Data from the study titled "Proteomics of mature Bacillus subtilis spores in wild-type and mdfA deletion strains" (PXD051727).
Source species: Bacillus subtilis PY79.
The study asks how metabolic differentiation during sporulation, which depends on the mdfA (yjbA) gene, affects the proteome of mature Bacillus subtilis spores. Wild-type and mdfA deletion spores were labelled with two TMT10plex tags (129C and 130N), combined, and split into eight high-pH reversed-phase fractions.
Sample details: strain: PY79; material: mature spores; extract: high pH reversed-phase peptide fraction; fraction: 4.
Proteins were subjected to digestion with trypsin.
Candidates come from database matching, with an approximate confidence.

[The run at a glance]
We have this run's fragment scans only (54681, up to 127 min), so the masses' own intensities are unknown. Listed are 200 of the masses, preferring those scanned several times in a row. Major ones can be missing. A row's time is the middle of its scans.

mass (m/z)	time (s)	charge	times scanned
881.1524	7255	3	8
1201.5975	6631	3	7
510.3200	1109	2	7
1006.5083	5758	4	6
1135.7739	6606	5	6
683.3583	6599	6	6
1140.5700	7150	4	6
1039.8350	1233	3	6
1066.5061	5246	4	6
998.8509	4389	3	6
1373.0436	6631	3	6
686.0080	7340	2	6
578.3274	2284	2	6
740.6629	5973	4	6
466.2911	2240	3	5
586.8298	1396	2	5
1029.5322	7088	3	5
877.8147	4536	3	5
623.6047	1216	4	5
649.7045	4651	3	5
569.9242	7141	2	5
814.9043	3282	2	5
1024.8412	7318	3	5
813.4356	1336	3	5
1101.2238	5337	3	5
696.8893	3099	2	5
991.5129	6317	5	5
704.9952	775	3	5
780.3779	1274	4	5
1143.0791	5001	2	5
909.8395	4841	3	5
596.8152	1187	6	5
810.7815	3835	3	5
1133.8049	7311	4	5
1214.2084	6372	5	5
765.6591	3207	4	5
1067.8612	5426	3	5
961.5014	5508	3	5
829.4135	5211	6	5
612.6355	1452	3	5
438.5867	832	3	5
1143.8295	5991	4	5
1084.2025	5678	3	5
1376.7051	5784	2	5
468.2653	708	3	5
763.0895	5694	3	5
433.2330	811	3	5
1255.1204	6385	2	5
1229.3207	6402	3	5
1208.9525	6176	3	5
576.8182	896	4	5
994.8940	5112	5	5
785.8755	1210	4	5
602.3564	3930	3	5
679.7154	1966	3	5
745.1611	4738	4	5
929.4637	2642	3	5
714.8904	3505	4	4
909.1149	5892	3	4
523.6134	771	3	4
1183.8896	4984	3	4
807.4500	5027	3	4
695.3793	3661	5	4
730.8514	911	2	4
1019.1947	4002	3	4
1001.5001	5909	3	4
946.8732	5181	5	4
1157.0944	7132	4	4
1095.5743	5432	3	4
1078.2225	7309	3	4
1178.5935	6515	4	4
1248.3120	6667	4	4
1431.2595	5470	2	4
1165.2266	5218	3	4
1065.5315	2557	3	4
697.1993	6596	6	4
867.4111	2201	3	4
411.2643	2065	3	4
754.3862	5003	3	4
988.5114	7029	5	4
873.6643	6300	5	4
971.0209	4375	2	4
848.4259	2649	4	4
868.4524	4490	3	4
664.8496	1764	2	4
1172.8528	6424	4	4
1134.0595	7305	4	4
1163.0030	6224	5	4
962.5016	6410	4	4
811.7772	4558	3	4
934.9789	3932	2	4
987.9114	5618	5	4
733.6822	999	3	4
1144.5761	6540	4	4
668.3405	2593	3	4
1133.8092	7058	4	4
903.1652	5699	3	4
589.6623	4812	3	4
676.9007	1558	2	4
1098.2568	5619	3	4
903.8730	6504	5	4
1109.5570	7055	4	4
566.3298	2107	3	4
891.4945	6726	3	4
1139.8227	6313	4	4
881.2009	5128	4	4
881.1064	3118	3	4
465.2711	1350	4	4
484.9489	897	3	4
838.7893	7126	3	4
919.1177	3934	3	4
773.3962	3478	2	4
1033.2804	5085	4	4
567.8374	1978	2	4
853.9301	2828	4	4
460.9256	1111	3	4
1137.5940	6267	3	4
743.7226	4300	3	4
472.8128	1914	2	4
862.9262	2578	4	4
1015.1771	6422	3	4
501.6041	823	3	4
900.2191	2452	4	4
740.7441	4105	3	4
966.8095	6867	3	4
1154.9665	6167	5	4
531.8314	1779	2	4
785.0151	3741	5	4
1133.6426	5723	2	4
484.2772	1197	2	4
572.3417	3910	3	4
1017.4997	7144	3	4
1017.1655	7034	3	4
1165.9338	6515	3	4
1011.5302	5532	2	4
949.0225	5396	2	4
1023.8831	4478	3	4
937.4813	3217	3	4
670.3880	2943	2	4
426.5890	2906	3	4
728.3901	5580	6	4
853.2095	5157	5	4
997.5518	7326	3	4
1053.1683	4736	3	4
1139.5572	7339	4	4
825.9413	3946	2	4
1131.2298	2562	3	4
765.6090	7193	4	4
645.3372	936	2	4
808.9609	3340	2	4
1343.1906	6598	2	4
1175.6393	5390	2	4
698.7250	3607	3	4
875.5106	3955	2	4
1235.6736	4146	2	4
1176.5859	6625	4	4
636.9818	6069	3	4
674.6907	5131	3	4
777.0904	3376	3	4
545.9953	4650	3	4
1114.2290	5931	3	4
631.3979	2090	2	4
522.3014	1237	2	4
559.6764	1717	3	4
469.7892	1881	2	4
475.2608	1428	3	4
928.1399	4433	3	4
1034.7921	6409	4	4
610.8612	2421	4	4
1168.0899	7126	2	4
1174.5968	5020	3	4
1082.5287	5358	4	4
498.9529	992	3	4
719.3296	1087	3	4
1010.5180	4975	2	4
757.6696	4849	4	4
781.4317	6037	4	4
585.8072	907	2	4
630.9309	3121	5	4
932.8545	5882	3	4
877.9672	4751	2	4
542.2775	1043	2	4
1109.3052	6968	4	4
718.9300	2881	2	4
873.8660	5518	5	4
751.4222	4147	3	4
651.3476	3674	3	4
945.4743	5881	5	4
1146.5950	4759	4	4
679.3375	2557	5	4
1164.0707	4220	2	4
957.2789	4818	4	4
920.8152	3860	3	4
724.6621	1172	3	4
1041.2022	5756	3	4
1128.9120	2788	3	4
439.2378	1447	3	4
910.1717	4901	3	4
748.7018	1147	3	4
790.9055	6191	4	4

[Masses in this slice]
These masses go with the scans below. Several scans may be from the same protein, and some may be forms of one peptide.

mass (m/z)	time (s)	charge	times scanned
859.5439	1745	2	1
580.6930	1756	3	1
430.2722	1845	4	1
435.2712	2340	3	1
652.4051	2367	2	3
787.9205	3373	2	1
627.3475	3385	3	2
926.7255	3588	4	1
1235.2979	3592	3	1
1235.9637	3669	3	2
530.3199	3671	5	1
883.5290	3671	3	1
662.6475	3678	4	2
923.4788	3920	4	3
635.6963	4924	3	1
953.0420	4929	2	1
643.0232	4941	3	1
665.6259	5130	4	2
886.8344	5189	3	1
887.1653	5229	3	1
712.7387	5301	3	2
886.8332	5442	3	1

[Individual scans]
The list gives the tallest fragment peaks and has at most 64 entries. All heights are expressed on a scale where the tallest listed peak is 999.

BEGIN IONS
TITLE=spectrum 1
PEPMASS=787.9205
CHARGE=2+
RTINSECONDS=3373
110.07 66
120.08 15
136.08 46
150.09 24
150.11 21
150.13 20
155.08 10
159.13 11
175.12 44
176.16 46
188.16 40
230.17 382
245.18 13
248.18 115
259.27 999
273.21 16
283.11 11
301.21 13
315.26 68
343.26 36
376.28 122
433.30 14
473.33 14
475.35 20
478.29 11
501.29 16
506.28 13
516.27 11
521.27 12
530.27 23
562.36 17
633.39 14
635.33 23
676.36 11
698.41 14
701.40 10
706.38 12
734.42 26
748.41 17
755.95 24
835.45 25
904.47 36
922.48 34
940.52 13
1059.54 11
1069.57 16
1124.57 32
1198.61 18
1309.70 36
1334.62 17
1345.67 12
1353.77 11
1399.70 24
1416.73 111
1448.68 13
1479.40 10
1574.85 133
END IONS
What each peak is:
175.12: y1
940.52: y8
1069.57: y9
1198.61: y10
506.28: b2
635.33: b3
748.41: b4
835.45: b5
922.48: b6
1059.54: b7
530.27: b7 2+
904.47: b6-H2O
521.27: b7-H2O 2+
478.29: a2
1574.85: p
110.07: H immonium
120.08: F immonium
230.17: intact tag
Possible identities:
#1 [TMT6plex]-FEELSSHLVER | fairly high
Source protein: Chaperone protein DnaK (dnaK, P17820)

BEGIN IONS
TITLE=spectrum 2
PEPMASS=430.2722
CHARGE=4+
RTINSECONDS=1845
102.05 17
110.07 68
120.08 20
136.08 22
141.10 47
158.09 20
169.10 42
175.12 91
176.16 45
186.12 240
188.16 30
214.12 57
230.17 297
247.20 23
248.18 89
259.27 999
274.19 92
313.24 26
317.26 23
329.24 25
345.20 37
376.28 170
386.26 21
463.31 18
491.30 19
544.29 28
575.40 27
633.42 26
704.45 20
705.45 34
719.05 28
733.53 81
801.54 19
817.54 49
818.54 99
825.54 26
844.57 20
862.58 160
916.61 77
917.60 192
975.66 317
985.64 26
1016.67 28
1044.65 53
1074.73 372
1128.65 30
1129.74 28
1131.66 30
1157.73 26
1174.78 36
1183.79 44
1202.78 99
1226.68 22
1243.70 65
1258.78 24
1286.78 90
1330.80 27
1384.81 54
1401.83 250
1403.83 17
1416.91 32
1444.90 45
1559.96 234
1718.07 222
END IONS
What each peak is:
175.12: y1
274.19: y2
1131.66: y7
1202.78: b4
1444.90: b6
158.09: y1-NH3
1174.78: a4
1416.91: a6
102.05: E immonium
230.17: intact tag
Possible identities:
#1 [TMT6plex]-K[TMT6plex]K[TMT6plex]EEIEVR | fairly high
Source protein: Chaperone protein DnaK (dnaK, P17820)

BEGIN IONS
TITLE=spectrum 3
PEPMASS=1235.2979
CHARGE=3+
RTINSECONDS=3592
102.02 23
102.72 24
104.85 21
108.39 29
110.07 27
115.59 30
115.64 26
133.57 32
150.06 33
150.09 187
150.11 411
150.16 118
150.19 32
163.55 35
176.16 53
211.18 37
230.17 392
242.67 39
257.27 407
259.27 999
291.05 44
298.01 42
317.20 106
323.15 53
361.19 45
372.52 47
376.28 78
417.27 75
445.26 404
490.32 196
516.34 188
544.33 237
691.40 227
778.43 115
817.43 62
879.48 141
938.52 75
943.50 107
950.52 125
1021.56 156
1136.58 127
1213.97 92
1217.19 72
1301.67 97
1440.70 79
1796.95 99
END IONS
What each peak is:
376.28: y1
490.32: y2
317.20: b1
445.26: b2
544.33: b3
691.40: b4
778.43: b5
879.48: b6
950.52: b7
1021.56: b8
1136.58: b9
943.50: y7-CH4SO
417.27: a2
516.34: a3
1213.97: p-CH4SO 3+
110.07: H immonium
230.17: intact tag
Possible identities:
#1 [TMT6plex]-SQVFSTAADNQTAVDIHVLQGERPM[Oxidation]SADNK[TMT6plex] | fairly high
Source protein: Chaperone protein DnaK (dnaK, P17820)

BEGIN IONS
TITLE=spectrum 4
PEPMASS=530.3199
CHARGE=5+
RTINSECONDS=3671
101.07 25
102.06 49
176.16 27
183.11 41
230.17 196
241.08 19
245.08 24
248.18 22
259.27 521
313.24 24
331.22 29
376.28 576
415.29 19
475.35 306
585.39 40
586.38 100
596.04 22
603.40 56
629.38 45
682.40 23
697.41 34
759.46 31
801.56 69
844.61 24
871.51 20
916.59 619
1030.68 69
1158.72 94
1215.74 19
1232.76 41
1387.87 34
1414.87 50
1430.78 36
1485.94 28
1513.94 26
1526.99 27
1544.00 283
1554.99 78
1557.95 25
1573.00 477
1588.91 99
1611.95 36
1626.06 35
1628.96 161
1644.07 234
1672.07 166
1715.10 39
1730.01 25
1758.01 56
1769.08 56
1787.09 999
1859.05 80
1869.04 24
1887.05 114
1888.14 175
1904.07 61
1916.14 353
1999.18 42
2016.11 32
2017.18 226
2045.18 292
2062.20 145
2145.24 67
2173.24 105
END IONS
What each peak is:
376.28: y1
475.35: y2
603.40: y3
331.22: b1
801.56: b3
916.59: b4
1158.72: b6
1215.74: b7
1573.00: b8
1672.07: b9
1787.09: b10
1916.14: b11
2045.18: b12
682.40: b12 3+
2173.24: b13
585.39: y3-H2O
586.38: y3-NH3
1554.99: b8-H2O
1769.08: b10-H2O
1644.07: a9
1888.14: a11
2017.18: a12
2145.24: a13
245.08: internal DE
415.29: internal GK[TMT6plex]
629.38: internal GK[TMT6plex]VD
101.07: Q immonium
102.06: E immonium
230.17: intact tag
Possible identities:
#1 [TMT6plex]-TLK[TMT6plex]DLEGK[TMT6plex]VDEEQVK[TMT6plex] | high
Source protein: Chaperone protein DnaK (dnaK, P17820)

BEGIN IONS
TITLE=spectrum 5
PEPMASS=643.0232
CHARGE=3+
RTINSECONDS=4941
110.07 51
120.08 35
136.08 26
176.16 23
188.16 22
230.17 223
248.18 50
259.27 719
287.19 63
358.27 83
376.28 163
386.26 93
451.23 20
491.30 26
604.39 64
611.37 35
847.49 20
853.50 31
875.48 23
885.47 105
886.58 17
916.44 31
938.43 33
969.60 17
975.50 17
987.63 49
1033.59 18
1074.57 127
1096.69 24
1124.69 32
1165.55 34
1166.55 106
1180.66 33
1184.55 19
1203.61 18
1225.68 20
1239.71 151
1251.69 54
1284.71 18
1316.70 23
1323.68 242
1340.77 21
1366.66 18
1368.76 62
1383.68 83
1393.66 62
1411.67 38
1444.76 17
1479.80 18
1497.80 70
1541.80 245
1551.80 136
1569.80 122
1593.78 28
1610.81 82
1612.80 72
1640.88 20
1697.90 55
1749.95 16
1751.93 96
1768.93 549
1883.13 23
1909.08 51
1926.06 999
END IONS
What each peak is: nothing assigned
Possible identities: unassigned

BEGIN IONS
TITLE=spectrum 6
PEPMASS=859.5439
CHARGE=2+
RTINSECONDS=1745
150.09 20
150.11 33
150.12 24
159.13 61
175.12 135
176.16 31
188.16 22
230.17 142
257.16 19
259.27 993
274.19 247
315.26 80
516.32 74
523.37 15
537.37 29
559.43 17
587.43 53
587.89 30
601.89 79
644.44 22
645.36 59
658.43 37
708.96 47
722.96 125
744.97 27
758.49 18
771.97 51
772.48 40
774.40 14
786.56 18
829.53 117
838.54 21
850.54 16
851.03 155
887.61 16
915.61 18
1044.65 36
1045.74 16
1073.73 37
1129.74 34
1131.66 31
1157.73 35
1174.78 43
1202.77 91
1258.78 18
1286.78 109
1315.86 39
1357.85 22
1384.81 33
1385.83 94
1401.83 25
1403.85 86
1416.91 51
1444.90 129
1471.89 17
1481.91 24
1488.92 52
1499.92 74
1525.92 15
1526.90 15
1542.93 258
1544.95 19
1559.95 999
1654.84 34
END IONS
The same neutral mass as scan 2, in a different charge state, but 2 min earlier. The peaks in common include scan 2's b4, b6, y1, y2 and y7.
What each peak is:
175.12: y1
274.19: y2
516.32: y4
645.36: y5
774.40: y6
1131.66: y7
587.43: b1
1073.73: b3
1202.77: b4
601.89: b4 2+
1315.86: b5
658.43: b5 2+
1444.90: b6
722.96: b6 2+
772.48: b7 2+
257.16: y2-NH3
559.43: a1
1045.74: a3
1174.78: a4
1416.91: a6
850.54: p-H2O 2+
851.03: p-NH3 2+
230.17: intact tag
Possible identities:
#1 [TMT6plex]-K[TMT6plex]K[TMT6plex]EEIEVR | high
Source protein: Chaperone protein DnaK (dnaK, P17820)

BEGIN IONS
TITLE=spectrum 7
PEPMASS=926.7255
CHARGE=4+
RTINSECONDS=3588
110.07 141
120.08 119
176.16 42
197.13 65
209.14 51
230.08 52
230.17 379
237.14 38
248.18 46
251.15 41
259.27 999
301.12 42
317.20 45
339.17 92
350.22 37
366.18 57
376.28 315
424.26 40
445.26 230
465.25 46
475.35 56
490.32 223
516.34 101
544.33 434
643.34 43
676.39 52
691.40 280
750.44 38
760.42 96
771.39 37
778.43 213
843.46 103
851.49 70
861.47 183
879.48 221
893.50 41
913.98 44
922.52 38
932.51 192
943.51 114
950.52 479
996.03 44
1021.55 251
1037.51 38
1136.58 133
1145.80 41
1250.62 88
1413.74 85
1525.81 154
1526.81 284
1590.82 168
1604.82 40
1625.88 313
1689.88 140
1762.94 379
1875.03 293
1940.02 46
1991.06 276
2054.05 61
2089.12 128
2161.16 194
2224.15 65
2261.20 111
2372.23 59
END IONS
Same neutral mass as scan 3, at another charge and at about the same time. The peaks in common include that scan's b4, b5, b6, b7, b8, b9, y1 and y2.
What each peak is:
376.28: y1
490.32: y2
676.39: y4
1590.82: y12
1689.88: y13
913.98: y14 2+
1940.02: y15
317.20: b1
445.26: b2
544.33: b3
691.40: b4
778.43: b5
879.48: b6
950.52: b7
1021.55: b8
1136.58: b9
1250.62: b10
943.51: y7-CH4SO
1413.74: y11-CH4SO
1526.81: y12-CH4SO
1625.88: y13-CH4SO
1762.94: y14-CH4SO
1991.06: y16-CH4SO
2161.16: y18-CH4SO
760.42: b5-H2O
861.47: b6-H2O
932.51: b7-H2O
516.34: a3
750.44: a5
851.49: a6
922.52: a7
209.14: internal HV-CO
230.08: internal DN
237.14: internal HV
251.15: internal IH
301.12: internal ADN
350.22: internal IHV
366.18: internal DIH
465.25: internal VDIH
110.07: H immonium
120.08: F immonium
230.17: intact tag
Possible identities:
#1 [TMT6plex]-SQVFSTAADNQTAVDIHVLQGERPM[Oxidation]SADNK[TMT6plex] | high
Source protein: Chaperone protein DnaK (dnaK, P17820)

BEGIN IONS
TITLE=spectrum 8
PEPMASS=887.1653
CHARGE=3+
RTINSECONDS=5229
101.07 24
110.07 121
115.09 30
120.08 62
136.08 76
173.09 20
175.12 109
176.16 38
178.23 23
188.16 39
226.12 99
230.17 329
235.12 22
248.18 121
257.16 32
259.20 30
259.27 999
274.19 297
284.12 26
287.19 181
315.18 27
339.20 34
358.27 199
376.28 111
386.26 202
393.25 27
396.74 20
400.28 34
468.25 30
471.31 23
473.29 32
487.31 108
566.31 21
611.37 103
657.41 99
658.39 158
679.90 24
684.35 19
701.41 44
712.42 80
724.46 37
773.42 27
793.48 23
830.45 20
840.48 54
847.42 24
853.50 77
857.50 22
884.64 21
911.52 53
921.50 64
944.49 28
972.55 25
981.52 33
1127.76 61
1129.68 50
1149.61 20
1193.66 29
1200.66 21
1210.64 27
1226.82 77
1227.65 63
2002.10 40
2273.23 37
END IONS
What each peak is:
175.12: y1
274.19: y2
658.39: y6
773.42: y7
679.90: y10 2+
287.19: b1
386.26: b2
611.37: b4
724.46: b5
853.50: b6
2002.10: b14
1193.66: b18 2+
257.16: y2-NH3
259.20: a1
358.27: a2
339.20: internal PQI
468.25: internal PQIE
701.41: internal DIDK[TMT6plex]
101.07: Q immonium
120.08: F immonium
230.17: intact tag
Possible identities:
#1 [TMT6plex]-GVPQIEVSFDIDK[TMT6plex]N[Deamidated]GIVN[Deamidated]VR | medium
#2 [TMT6plex]-GVPQIEVSFDIDK[TMT6plex]N[Deamidated]GIVNVR via the M+1 peak | very low
The 1 Da shift has two readings: isotope or deamidation.
Source protein: Chaperone protein DnaK (dnaK, P17820)

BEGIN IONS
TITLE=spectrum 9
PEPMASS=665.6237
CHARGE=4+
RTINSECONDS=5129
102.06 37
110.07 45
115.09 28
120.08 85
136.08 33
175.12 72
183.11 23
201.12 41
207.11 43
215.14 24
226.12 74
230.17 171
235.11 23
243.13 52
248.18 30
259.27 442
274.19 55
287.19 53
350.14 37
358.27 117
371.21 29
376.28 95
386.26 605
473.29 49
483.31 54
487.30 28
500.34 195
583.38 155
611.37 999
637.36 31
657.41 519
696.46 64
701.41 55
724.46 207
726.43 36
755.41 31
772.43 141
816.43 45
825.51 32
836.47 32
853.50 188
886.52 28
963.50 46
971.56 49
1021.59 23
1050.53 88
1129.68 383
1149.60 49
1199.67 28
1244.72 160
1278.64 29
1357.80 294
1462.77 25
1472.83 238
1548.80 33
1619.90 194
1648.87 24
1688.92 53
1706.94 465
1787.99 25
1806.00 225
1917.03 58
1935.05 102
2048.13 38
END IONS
What each peak is:
175.12: y1
274.19: y2
487.30: y4
657.41: y6
772.43: y7
1129.68: y8
1244.72: y9
1357.80: y10
1472.83: y11
1619.90: y12
1706.94: y13
1806.00: y14
1935.05: y15
2048.13: y16
287.19: b1
386.26: b2
483.31: b3
611.37: b4
724.46: b5
853.50: b6
371.21: y3-NH3
755.41: y7-NH3
1688.92: y13-H2O
1787.99: y14-H2O
1917.03: y15-H2O
836.47: b6-NH3
1021.59: b8-H2O
358.27: a2
583.38: a4
696.46: a5
825.51: a6
207.11: internal SF-CO
215.14: internal IE-CO
226.12: internal PQ
235.11: internal SF
243.13: internal IE
350.14: internal SFD
473.29: internal DK[TMT6plex]
701.41: internal DIDK[TMT6plex]
102.06: E immonium
120.08: F immonium
230.17: intact tag
Possible identities:
#1 [TMT6plex]-GVPQIEVSFDIDK[TMT6plex]N[Deamidated]GIVNVR via the M+1 peak | fairly high
Source protein: Chaperone protein DnaK (dnaK, P17820)

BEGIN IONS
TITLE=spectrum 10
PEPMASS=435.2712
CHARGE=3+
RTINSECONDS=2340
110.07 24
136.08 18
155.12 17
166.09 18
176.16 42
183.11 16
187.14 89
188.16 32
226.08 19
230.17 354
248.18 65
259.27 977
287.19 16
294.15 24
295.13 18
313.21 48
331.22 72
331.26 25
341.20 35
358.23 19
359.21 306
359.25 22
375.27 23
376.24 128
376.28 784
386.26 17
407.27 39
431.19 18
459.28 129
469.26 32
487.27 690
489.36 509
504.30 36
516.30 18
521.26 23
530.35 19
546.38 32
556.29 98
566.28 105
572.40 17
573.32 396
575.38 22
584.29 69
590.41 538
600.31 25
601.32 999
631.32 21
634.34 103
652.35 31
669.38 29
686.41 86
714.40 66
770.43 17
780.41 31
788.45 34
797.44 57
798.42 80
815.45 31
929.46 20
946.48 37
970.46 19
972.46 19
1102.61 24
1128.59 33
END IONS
What each peak is:
376.28: y1
489.36: y2
590.41: y3
359.21: b1
487.27: b2
601.32: b3
714.40: b4
815.45: b5
359.25: y1-NH3
572.40: y3-H2O
287.19: y3-NH3 2+
469.26: b2-H2O
584.29: b3-NH3
797.44: b5-H2O
798.42: b5-NH3
331.22: a1
459.28: a2
573.32: a3
686.41: a4
230.17: intact tag
Possible identities:
#1 [TMT6plex]-EQNITIK[TMT6plex] | high
Source protein: Chaperone protein DnaK (dnaK, P17820)

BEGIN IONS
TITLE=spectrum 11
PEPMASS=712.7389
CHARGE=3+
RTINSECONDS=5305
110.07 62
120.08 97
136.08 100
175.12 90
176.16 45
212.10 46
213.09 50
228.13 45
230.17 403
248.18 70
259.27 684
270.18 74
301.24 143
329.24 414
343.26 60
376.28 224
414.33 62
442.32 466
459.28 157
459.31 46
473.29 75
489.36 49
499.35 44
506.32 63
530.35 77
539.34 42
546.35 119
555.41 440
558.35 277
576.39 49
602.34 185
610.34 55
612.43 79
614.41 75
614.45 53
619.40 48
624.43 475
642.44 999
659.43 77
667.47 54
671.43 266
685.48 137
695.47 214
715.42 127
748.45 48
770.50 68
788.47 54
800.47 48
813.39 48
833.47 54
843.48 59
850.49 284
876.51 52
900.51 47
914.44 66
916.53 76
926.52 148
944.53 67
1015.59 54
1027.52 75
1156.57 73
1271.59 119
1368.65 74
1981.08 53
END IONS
What each peak is:
376.28: y1
610.34: y3
473.29: b2
602.34: b3
715.42: b4
843.48: b5
944.53: b6
459.31: y2-CH4SO
546.35: y3-CH4SO
659.43: y4-CH4SO
788.47: y5-CH4SO
926.52: b6-H2O
916.53: a6
230.17: intact tag
Possible identities:
#1 K[TMT6plex]DELQTIVQELSM[Oxidation]K[TMT6plex] | medium
Source protein: Chaperone protein DnaK (dnaK, P17820), if the peptide is right

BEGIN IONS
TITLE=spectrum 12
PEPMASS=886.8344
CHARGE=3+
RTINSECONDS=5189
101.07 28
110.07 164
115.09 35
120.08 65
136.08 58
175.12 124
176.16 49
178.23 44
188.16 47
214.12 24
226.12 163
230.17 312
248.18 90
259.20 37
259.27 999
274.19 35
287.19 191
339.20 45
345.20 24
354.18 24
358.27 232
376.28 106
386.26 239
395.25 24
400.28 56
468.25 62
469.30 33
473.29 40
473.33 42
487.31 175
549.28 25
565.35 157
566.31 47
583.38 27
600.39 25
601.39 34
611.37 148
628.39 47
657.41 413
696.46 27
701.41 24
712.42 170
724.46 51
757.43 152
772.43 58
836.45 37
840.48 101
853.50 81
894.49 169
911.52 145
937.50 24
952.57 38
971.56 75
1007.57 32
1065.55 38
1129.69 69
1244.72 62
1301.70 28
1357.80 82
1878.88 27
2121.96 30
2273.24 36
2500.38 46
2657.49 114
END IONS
What each peak is:
175.12: y1
274.19: y2
657.41: y6
772.43: y7
1129.69: y8
565.35: y8 2+
1244.72: y9
1357.80: y10
2273.24: y18
287.19: b1
386.26: b2
611.37: b4
724.46: b5
853.50: b6
952.57: b7
1301.70: b10
894.49: y14-H2O 2+
259.20: a1
358.27: a2
583.38: a4
696.46: a5
339.20: internal PQI
468.25: internal PQIE
701.41: internal DIDK[TMT6plex]
101.07: Q immonium
120.08: F immonium
230.17: intact tag
Possible identities:
#1 [TMT6plex]-GVPQIEVSFDIDK[TMT6plex]N[Deamidated]GIVNVR | high
Source protein: Chaperone protein DnaK (dnaK, P17820)

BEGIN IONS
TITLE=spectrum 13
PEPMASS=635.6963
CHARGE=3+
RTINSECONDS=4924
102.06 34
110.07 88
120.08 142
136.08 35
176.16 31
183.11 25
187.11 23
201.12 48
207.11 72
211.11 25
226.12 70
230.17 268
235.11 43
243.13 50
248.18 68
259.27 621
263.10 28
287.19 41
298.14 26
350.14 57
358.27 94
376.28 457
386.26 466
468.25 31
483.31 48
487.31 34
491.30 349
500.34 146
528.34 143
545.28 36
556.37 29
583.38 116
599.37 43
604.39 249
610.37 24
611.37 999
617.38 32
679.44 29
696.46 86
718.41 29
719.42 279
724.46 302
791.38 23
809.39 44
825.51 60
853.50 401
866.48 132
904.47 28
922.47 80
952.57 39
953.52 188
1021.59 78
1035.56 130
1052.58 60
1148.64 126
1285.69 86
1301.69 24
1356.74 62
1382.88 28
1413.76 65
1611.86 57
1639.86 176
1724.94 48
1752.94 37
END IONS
Relative to scan 12, the neutral mass is about 753.41 Da lighter. The peaks in common include that scan's b1, b2, b4, b5, b6, b7 and b10. Shifted by that mass: that scan's y8 to 376.28 (y1 here), y9 to 491.30 (y2 here), y10 to 604.39 (y3 here).
What each peak is:
376.28: y1
491.30: y2
604.39: y3
719.42: y4
866.48: y5
953.52: y6
1052.58: y7
287.19: b1
386.26: b2
483.31: b3
611.37: b4
724.46: b5
853.50: b6
952.57: b7
1301.69: b10
1035.56: y7-NH3
1021.59: b8-H2O
358.27: a2
583.38: a4
696.46: a5
825.51: a6
187.11: internal VS
207.11: internal SF-CO
226.12: internal PQ
235.11: internal SF
243.13: internal IE
263.10: internal FD
350.14: internal SFD
468.25: internal PQIE
102.06: E immonium
120.08: F immonium
230.17: intact tag
Possible identities:
#1 [TMT6plex]-GVPQIEVSFDIDK[TMT6plex] | high
Source protein: Chaperone protein DnaK (dnaK, P17820)

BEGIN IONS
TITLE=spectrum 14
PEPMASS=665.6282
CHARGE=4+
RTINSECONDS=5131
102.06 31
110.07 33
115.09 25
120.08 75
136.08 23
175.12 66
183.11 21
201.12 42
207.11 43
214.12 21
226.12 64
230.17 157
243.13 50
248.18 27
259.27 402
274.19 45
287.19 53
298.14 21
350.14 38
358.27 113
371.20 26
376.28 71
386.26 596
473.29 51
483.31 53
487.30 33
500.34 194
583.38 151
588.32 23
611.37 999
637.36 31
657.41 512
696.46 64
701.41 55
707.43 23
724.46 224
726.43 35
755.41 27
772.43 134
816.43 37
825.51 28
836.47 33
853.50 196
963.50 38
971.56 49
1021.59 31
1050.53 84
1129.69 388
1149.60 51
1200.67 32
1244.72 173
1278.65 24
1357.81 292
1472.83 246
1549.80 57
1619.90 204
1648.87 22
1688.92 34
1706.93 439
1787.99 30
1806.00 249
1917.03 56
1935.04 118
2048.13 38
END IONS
What each peak is:
175.12: y1
274.19: y2
487.30: y4
657.41: y6
772.43: y7
1129.69: y8
1244.72: y9
1357.81: y10
1472.83: y11
1619.90: y12
1706.93: y13
1806.00: y14
1935.04: y15
2048.13: y16
287.19: b1
386.26: b2
483.31: b3
611.37: b4
724.46: b5
853.50: b6
371.20: y3-NH3
755.41: y7-NH3
1688.92: y13-H2O
1787.99: y14-H2O
1917.03: y15-H2O
707.43: b5-NH3
836.47: b6-NH3
1021.59: b8-H2O
358.27: a2
583.38: a4
696.46: a5
825.51: a6
214.12: internal VN
226.12: internal PQ
243.13: internal IE
350.14: internal SFD
473.29: internal DK[TMT6plex]
588.32: internal DK[TMT6plex]N[Deamidated]
701.41: internal DIDK[TMT6plex]
102.06: E immonium
120.08: F immonium
230.17: intact tag
Possible identities:
#1 [TMT6plex]-GVPQIEVSFDIDK[TMT6plex]N[Deamidated]GIVNVR via the M+1 peak | fairly high
Source protein: Chaperone protein DnaK (dnaK, P17820)

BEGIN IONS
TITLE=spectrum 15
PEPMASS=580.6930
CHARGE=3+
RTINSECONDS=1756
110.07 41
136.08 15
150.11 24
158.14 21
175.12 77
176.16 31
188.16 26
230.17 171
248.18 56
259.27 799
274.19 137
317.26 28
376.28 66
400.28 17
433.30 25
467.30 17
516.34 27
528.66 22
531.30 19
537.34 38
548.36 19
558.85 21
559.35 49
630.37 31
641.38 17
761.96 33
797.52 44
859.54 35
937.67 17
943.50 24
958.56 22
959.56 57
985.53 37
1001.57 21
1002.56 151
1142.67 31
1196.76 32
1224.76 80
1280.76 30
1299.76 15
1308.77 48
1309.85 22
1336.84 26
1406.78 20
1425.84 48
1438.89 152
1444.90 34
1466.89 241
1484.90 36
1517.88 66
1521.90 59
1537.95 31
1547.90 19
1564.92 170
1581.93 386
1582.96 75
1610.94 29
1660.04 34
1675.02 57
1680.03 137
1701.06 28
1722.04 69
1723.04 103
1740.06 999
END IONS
What each peak is:
175.12: y1
274.19: y2
548.36: b3 2+
1224.76: b4
1466.89: b6
1196.76: a4
1438.89: a6
1740.06: p
230.17: intact tag
Possible identities:
#1 [TMT6plex]-K[TMT6plex]K[TMT6plex]EEIEVR + a sodium ion in place of a proton (+21.982 Da) (site open) | low
Source protein: Chaperone protein DnaK (dnaK, P17820), if the peptide is right

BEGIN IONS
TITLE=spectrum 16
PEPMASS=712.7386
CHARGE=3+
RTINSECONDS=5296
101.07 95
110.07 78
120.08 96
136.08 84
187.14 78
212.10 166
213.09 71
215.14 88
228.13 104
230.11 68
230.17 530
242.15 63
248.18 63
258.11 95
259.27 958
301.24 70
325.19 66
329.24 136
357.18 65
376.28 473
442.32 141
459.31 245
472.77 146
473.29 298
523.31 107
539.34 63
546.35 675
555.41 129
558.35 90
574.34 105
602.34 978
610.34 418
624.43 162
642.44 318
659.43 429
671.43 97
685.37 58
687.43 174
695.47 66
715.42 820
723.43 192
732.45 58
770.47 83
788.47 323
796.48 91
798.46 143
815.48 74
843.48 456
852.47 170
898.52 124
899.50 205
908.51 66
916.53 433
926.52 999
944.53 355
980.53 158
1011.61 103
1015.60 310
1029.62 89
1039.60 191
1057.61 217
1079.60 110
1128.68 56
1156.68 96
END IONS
What each peak is:
376.28: y1
523.31: y2
610.34: y3
723.43: y4
852.47: y5
980.53: y6
1079.60: y7
473.29: b2
602.34: b3
715.42: b4
843.48: b5
944.53: b6
472.77: b6 2+
1057.61: b7
1156.68: b8
459.31: y2-CH4SO
546.35: y3-CH4SO
659.43: y4-CH4SO
788.47: y5-CH4SO
1015.60: y7-CH4SO
926.52: b6-H2O
1039.60: b7-H2O
574.34: a3
687.43: a4
815.48: a5
916.53: a6
1029.62: a7
1128.68: a8
187.14: internal TI-CO
212.10: internal QT-H2O
215.14: internal TI
228.13: internal VQ
230.11: internal QT
242.15: internal LQ
258.11: internal QE
357.18: internal VQE
101.07: Q immonium
230.17: intact tag
Possible identities:
#1 K[TMT6plex]DELQTIVQELSM[Oxidation]K[TMT6plex] | high
Source protein: Chaperone protein DnaK (dnaK, P17820)

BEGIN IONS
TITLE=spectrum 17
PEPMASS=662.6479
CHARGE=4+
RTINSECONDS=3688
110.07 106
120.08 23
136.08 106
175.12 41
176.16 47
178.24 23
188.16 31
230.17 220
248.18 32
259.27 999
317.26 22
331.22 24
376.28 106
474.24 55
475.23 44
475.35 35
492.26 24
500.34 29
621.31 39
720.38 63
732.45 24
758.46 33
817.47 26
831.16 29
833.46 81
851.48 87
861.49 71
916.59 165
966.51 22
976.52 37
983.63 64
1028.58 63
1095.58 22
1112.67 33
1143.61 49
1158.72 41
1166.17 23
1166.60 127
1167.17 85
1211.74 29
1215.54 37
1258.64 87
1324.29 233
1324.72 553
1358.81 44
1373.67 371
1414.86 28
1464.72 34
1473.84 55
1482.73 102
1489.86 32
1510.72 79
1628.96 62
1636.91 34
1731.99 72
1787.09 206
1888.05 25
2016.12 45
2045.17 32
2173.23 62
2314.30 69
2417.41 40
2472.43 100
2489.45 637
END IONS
Same neutral mass as scan 4, at another charge and at about the same time. The peaks in common include scan 4's b1, b4, b6, b10, b12, b13, y1 and y2.
What each peak is:
376.28: y1
475.35: y2
732.45: y4
861.49: y5
976.52: y6
1489.86: y9
1731.99: y11
331.22: b1
916.59: b4
1158.72: b6
1787.09: b10
2045.17: b12
2173.23: b13
1324.29: p 2+
230.17: intact tag
Possible identities:
#1 [TMT6plex]-TLK[TMT6plex]DLEGK[TMT6plex]VDEEQVK[TMT6plex] | fairly high
Source protein: Chaperone protein DnaK (dnaK, P17820)
Probably mixed in: [TMT6plex]-K[TMT6plex]YYDDDDHYYDFVESYK[TMT6plex]K[TMT6plex], 5+, precursor 662.74. Ions: y4 983.63, b4 1028.58, y5 1112.67, b5 1143.61, y6 1211.74, b6 1258.64, y7 1358.81, b7 1373.67, y8 1473.84, b8 1510.72, y9 1636.91

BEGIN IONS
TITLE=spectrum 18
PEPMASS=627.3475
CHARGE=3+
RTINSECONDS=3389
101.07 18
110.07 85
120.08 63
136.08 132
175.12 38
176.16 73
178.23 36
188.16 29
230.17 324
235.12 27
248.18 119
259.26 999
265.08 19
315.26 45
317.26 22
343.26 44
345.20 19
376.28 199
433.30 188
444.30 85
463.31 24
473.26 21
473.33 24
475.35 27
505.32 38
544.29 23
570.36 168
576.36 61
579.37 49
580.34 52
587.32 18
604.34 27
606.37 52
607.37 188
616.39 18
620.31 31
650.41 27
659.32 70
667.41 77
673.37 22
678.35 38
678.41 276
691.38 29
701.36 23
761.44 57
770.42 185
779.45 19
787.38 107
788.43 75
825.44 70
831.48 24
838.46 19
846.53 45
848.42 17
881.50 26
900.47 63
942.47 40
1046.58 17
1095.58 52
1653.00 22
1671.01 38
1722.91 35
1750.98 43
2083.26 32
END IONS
What each peak is:
376.28: y1
505.32: y2
606.37: y3
881.50: y5
473.26: b2
544.29: b3
659.32: b4
787.38: b5
900.47: b6
101.07: Q immonium
120.08: F immonium
230.17: intact tag
Possible identities:
#1 [TMT6plex]-NEADQLVFQTEK[TMT6plex] | fairly high
Source protein: Chaperone protein DnaK (dnaK, P17820)

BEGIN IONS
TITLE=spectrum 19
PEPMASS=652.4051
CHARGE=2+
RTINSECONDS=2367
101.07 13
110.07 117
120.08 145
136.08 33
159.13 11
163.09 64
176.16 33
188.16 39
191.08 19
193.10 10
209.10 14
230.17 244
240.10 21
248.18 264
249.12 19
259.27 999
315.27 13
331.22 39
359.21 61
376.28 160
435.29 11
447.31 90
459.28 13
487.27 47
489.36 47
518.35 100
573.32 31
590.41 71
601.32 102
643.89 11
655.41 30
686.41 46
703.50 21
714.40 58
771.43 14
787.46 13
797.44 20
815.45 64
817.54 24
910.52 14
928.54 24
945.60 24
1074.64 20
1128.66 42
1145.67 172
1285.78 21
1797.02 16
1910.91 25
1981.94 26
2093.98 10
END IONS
The same neutral mass as scan 10, at another charge and at about the same time. Recurring here: scan 10's b1, b2, b3, b4, b5, y1, y2 and y3.
What each peak is:
376.28: y1
489.36: y2
590.41: y3
703.50: y4
817.54: y5
945.60: y6
359.21: b1
487.27: b2
601.32: b3
714.40: b4
815.45: b5
928.54: b6
797.44: b5-H2O
910.52: b6-H2O
331.22: a1
459.28: a2
573.32: a3
686.41: a4
787.46: a5
643.89: p-NH3 2+
101.07: Q immonium
230.17: intact tag
Possible identities:
#1 [TMT6plex]-EQNITIK[TMT6plex] | high
Source protein: Chaperone protein DnaK (dnaK, P17820)

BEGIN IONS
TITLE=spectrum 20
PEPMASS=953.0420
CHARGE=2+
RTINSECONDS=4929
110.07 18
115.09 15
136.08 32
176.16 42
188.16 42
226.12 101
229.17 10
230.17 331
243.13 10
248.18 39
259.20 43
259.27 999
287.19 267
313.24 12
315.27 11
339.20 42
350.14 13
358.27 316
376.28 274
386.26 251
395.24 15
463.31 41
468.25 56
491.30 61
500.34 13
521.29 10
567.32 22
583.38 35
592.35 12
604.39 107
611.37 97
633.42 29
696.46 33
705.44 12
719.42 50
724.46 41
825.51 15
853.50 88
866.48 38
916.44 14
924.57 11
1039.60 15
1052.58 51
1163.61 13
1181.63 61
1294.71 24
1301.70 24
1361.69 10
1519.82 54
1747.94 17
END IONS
The same neutral mass as scan 13, in a different charge state and at about the same time. The peaks in common include that scan's b6, b10, y1, y2, y3, y4, y5 and y7.
What each peak is:
376.28: y1
491.30: y2
604.39: y3
719.42: y4
866.48: y5
1052.58: y7
1181.63: y8
1294.71: y9
1519.82: y11
287.19: b1
386.26: b2
611.37: b4
724.46: b5
853.50: b6
1039.60: b8
1301.70: b10
1163.61: y8-H2O
259.20: a1
358.27: a2
583.38: a4
696.46: a5
825.51: a6
226.12: internal PQ
243.13: internal IE
339.20: internal PQI
350.14: internal SFD
468.25: internal PQIE
567.32: internal PQIEV
230.17: intact tag
Possible identities:
#1 [TMT6plex]-GVPQIEVSFDIDK[TMT6plex] | high
Source protein: Chaperone protein DnaK (dnaK, P17820)

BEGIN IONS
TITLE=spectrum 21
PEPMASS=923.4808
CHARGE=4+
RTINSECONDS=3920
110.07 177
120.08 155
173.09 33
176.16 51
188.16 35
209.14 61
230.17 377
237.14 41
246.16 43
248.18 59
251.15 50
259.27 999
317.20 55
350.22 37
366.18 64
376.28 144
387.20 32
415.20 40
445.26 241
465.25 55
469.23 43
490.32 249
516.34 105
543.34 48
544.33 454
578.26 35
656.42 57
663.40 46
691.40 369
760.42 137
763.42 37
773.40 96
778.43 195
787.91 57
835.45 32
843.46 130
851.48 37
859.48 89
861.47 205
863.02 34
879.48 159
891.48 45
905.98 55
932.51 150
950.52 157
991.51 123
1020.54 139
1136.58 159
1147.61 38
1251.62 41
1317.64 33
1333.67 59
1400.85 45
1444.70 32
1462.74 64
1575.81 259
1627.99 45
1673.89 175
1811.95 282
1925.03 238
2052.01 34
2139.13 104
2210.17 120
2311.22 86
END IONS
What each peak is:
376.28: y1
490.32: y2
763.42: y5
991.51: y7
1147.61: y8
1333.67: y10
787.91: y12 2+
1673.89: y13
905.98: y14 2+
317.20: b1
445.26: b2
544.33: b3
691.40: b4
778.43: b5
879.48: b6
950.52: b7
1136.58: b9
1444.70: y11-NH3
760.42: b5-H2O
861.47: b6-H2O
932.51: b7-H2O
516.34: a3
663.40: a4
851.48: a6
173.09: internal TA
209.14: internal HV-CO
237.14: internal HV
251.15: internal IH
350.22: internal IHV
366.18: internal DIH
465.25: internal VDIH
110.07: H immonium
120.08: F immonium
230.17: intact tag
Possible identities:
#1 [TMT6plex]-SQVFSTAADNQTAVDIHVLQGERPMSADNK[TMT6plex] via the M+3 peak | medium
#2 [TMT6plex]-SQVFSTAADN[Deamidated]QTAVDIHVLQGERPMSADNK[TMT6plex] via the M+2 peak | very low
The 1 Da shift has two readings: isotope or deamidation.
Source protein: Chaperone protein DnaK (dnaK, P17820)

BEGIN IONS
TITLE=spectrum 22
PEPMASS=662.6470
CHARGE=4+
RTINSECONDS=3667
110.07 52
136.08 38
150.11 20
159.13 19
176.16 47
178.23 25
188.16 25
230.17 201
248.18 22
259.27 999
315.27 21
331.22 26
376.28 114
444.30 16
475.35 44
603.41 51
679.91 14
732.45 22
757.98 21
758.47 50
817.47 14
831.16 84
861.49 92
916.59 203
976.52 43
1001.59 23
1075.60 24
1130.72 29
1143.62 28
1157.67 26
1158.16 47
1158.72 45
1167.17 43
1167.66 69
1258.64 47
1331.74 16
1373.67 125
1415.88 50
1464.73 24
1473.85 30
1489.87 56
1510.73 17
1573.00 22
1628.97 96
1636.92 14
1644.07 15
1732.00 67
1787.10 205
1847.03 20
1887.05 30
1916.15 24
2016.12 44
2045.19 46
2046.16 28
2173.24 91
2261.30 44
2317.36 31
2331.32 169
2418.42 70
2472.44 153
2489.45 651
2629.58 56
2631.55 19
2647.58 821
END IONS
The same precursor as scan 17 and at about the same time. Shared peaks include scan 17's b13, y1, y2, y4, y5, y6, y9 and y11.
What each peak is:
376.28: y1
475.35: y2
603.41: y3
732.45: y4
861.49: y5
976.52: y6
1075.60: y7
1489.87: y9
1732.00: y11
1847.03: y12
2317.36: y14
331.22: b1
444.30: b2
916.59: b4
1158.72: b6
1573.00: b8
1787.10: b10
1916.15: b11
2045.19: b12
2173.24: b13
1130.72: a6
2647.58: p
230.17: intact tag
Possible identities:
#1 [TMT6plex]-TLK[TMT6plex]DLEGK[TMT6plex]VDEEQVK[TMT6plex] | high
Source protein: Chaperone protein DnaK (dnaK, P17820)
Probably mixed in: [TMT6plex]-K[TMT6plex]YYDDDDHYYDFVESYK[TMT6plex]K[TMT6plex], 5+, precursor 662.74. Ions: b5 1143.62, b6 1258.64, b7 1373.67, y8 1473.85, b8 1510.73

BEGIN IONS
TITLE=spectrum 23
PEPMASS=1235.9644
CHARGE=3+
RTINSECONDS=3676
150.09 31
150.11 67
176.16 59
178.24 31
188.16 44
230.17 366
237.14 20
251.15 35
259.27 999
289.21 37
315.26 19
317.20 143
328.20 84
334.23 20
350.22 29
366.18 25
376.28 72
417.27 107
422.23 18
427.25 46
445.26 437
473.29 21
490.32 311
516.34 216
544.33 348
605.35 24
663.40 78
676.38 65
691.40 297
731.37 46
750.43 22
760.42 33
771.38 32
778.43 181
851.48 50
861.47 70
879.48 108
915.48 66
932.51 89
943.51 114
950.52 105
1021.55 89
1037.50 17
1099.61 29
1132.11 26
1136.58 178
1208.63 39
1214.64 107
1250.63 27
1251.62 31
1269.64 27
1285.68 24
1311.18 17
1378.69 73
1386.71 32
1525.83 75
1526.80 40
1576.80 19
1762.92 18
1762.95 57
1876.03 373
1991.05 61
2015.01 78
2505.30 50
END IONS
What each peak is:
376.28: y1
490.32: y2
605.35: y3
676.38: y4
317.20: b1
445.26: b2
544.33: b3
691.40: b4
778.43: b5
879.48: b6
950.52: b7
1021.55: b8
1136.58: b9
1250.63: b10
1378.69: b11
2015.01: b17
473.29: y2-NH3
943.51: y7-CH4SO
1099.61: y8-CH4SO
1285.68: y10-CH4SO
1762.95: y14-CH4SO
1876.03: y15-CH4SO
1991.05: y16-CH4SO
427.25: b2-H2O
760.42: b5-H2O
861.47: b6-H2O
932.51: b7-H2O
289.21: a1
417.27: a2
516.34: a3
663.40: a4
750.43: a5
851.48: a6
237.14: internal HV
251.15: internal IH
350.22: internal IHV
366.18: internal DIH
230.17: intact tag
Possible identities:
#1 [TMT6plex]-SQVFSTAADNQTAVDIHVLQGERPM[Oxidation]SADNK[TMT6plex] via the M+2 peak | fairly high
Source protein: Chaperone protein DnaK (dnaK, P17820)

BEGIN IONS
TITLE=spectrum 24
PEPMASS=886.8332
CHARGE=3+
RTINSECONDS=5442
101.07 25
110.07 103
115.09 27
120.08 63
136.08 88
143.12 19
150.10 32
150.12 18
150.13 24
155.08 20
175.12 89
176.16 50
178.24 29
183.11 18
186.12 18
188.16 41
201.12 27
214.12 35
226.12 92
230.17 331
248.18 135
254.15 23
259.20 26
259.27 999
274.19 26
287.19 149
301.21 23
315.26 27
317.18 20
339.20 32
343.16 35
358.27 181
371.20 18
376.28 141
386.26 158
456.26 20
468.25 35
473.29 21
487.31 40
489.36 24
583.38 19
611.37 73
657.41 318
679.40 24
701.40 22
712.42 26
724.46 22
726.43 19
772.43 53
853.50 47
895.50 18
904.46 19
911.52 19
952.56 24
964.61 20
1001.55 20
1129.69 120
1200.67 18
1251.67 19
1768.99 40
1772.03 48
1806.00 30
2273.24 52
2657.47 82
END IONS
The same precursor as scan 12, but 4 min later. Recurring here: scan 12's b6, b7, y1, y2, y6, y7, y8 and y18.
What each peak is:
175.12: y1
274.19: y2
657.41: y6
772.43: y7
1129.69: y8
679.40: y10 2+
1806.00: y14
2273.24: y18
287.19: b1
386.26: b2
611.37: b4
724.46: b5
853.50: b6
952.56: b7
1001.55: b14 2+
371.20: y3-NH3
259.20: a1
358.27: a2
583.38: a4
339.20: internal PQI
468.25: internal PQIE
701.40: internal DIDK[TMT6plex]
101.07: Q immonium
120.08: F immonium
230.17: intact tag
Possible identities:
#1 [TMT6plex]-GVPQIEVSFDIDK[TMT6plex]N[Deamidated]GIVNVR | high
Source protein: Chaperone protein DnaK (dnaK, P17820)

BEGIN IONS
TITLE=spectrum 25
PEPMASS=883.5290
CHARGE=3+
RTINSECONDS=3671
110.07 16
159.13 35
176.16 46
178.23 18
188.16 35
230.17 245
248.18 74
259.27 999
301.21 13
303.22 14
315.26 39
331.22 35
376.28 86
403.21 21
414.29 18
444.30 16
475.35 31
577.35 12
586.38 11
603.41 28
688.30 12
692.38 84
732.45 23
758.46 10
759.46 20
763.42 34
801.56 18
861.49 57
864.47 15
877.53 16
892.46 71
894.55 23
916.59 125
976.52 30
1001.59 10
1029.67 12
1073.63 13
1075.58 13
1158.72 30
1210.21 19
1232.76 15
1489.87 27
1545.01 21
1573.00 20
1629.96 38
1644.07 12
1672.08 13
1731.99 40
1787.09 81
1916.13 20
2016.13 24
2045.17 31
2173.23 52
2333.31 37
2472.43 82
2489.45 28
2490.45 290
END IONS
What each peak is:
376.28: y1
475.35: y2
603.41: y3
732.45: y4
861.49: y5
976.52: y6
1075.58: y7
1489.87: y9
1731.99: y11
331.22: b1
444.30: b2
801.56: b3
916.59: b4
1029.67: b5
1158.72: b6
1573.00: b8
1672.08: b9
1787.09: b10
1916.13: b11
2045.17: b12
2173.23: b13
586.38: y3-NH3
303.22: a1
1545.01: a8
1644.07: a9
877.53: p-NH3 3+
230.17: intact tag
Possible identities:
#1 [TMT6plex]-TLK[TMT6plex]DLEGK[TMT6plex]VDEEQVK[TMT6plex] via the M+1 peak | high
Source protein: Chaperone protein DnaK (dnaK, P17820)

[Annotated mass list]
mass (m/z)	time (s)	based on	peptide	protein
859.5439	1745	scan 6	[TMT6plex]-K[TMT6plex]K[TMT6plex]EEIEVR	dnaK
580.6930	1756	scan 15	[TMT6plex]-K[TMT6plex]K[TMT6plex]EEIEVR, carrying a sodium ion in place of a proton (+21.982 Da) at an undetermined site (only a guess)	dnaK, if the peptide is right
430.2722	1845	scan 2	[TMT6plex]-K[TMT6plex]K[TMT6plex]EEIEVR	dnaK
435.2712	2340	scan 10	[TMT6plex]-EQNITIK[TMT6plex]	dnaK
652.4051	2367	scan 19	[TMT6plex]-EQNITIK[TMT6plex]	dnaK
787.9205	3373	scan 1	[TMT6plex]-FEELSSHLVER	dnaK
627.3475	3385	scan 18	[TMT6plex]-NEADQLVFQTEK[TMT6plex]	dnaK
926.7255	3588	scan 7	[TMT6plex]-SQVFSTAADNQTAVDIHVLQGERPM[Oxidation]SADNK[TMT6plex]	dnaK
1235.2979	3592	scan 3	[TMT6plex]-SQVFSTAADNQTAVDIHVLQGERPM[Oxidation]SADNK[TMT6plex]	dnaK
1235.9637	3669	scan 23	[TMT6plex]-SQVFSTAADNQTAVDIHVLQGERPM[Oxidation]SADNK[TMT6plex] via the M+2 peak	dnaK
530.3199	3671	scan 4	[TMT6plex]-TLK[TMT6plex]DLEGK[TMT6plex]VDEEQVK[TMT6plex]	dnaK
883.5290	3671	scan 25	[TMT6plex]-TLK[TMT6plex]DLEGK[TMT6plex]VDEEQVK[TMT6plex] via the M+1 peak	dnaK
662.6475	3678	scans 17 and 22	[TMT6plex]-TLK[TMT6plex]DLEGK[TMT6plex]VDEEQVK[TMT6plex]	dnaK
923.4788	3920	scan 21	[TMT6plex]-SQVFSTAADNQTAVDIHVLQGERPMSADNK[TMT6plex] via the M+3 peak (uncertain)	dnaK
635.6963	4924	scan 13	[TMT6plex]-GVPQIEVSFDIDK[TMT6plex]	dnaK
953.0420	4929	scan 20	[TMT6plex]-GVPQIEVSFDIDK[TMT6plex]	dnaK
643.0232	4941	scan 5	unassigned	-
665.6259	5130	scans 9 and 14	[TMT6plex]-GVPQIEVSFDIDK[TMT6plex]N[Deamidated]GIVNVR via the M+1 peak	dnaK
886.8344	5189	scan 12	[TMT6plex]-GVPQIEVSFDIDK[TMT6plex]N[Deamidated]GIVNVR	dnaK
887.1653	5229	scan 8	[TMT6plex]-GVPQIEVSFDIDK[TMT6plex]N[Deamidated]GIVN[Deamidated]VR (uncertain)	dnaK
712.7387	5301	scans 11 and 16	K[TMT6plex]DELQTIVQELSM[Oxidation]K[TMT6plex]	dnaK
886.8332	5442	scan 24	[TMT6plex]-GVPQIEVSFDIDK[TMT6plex]N[Deamidated]GIVNVR	dnaK

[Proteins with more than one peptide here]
- Scans 1, 2, 3, 4, 6, 7, 8, 9, 10, 12, 13, 14, 16, 17, 18, 19, 20, 21, 22, 23, 24 and 25: 9 peptides of Chaperone protein DnaK (dnaK, P17820). These scans cover residues 275-285, 393-422, 438-457, 466-472, 499-533 and 558-571 of its 611 residues. Scans 11 and 15 may belong here too.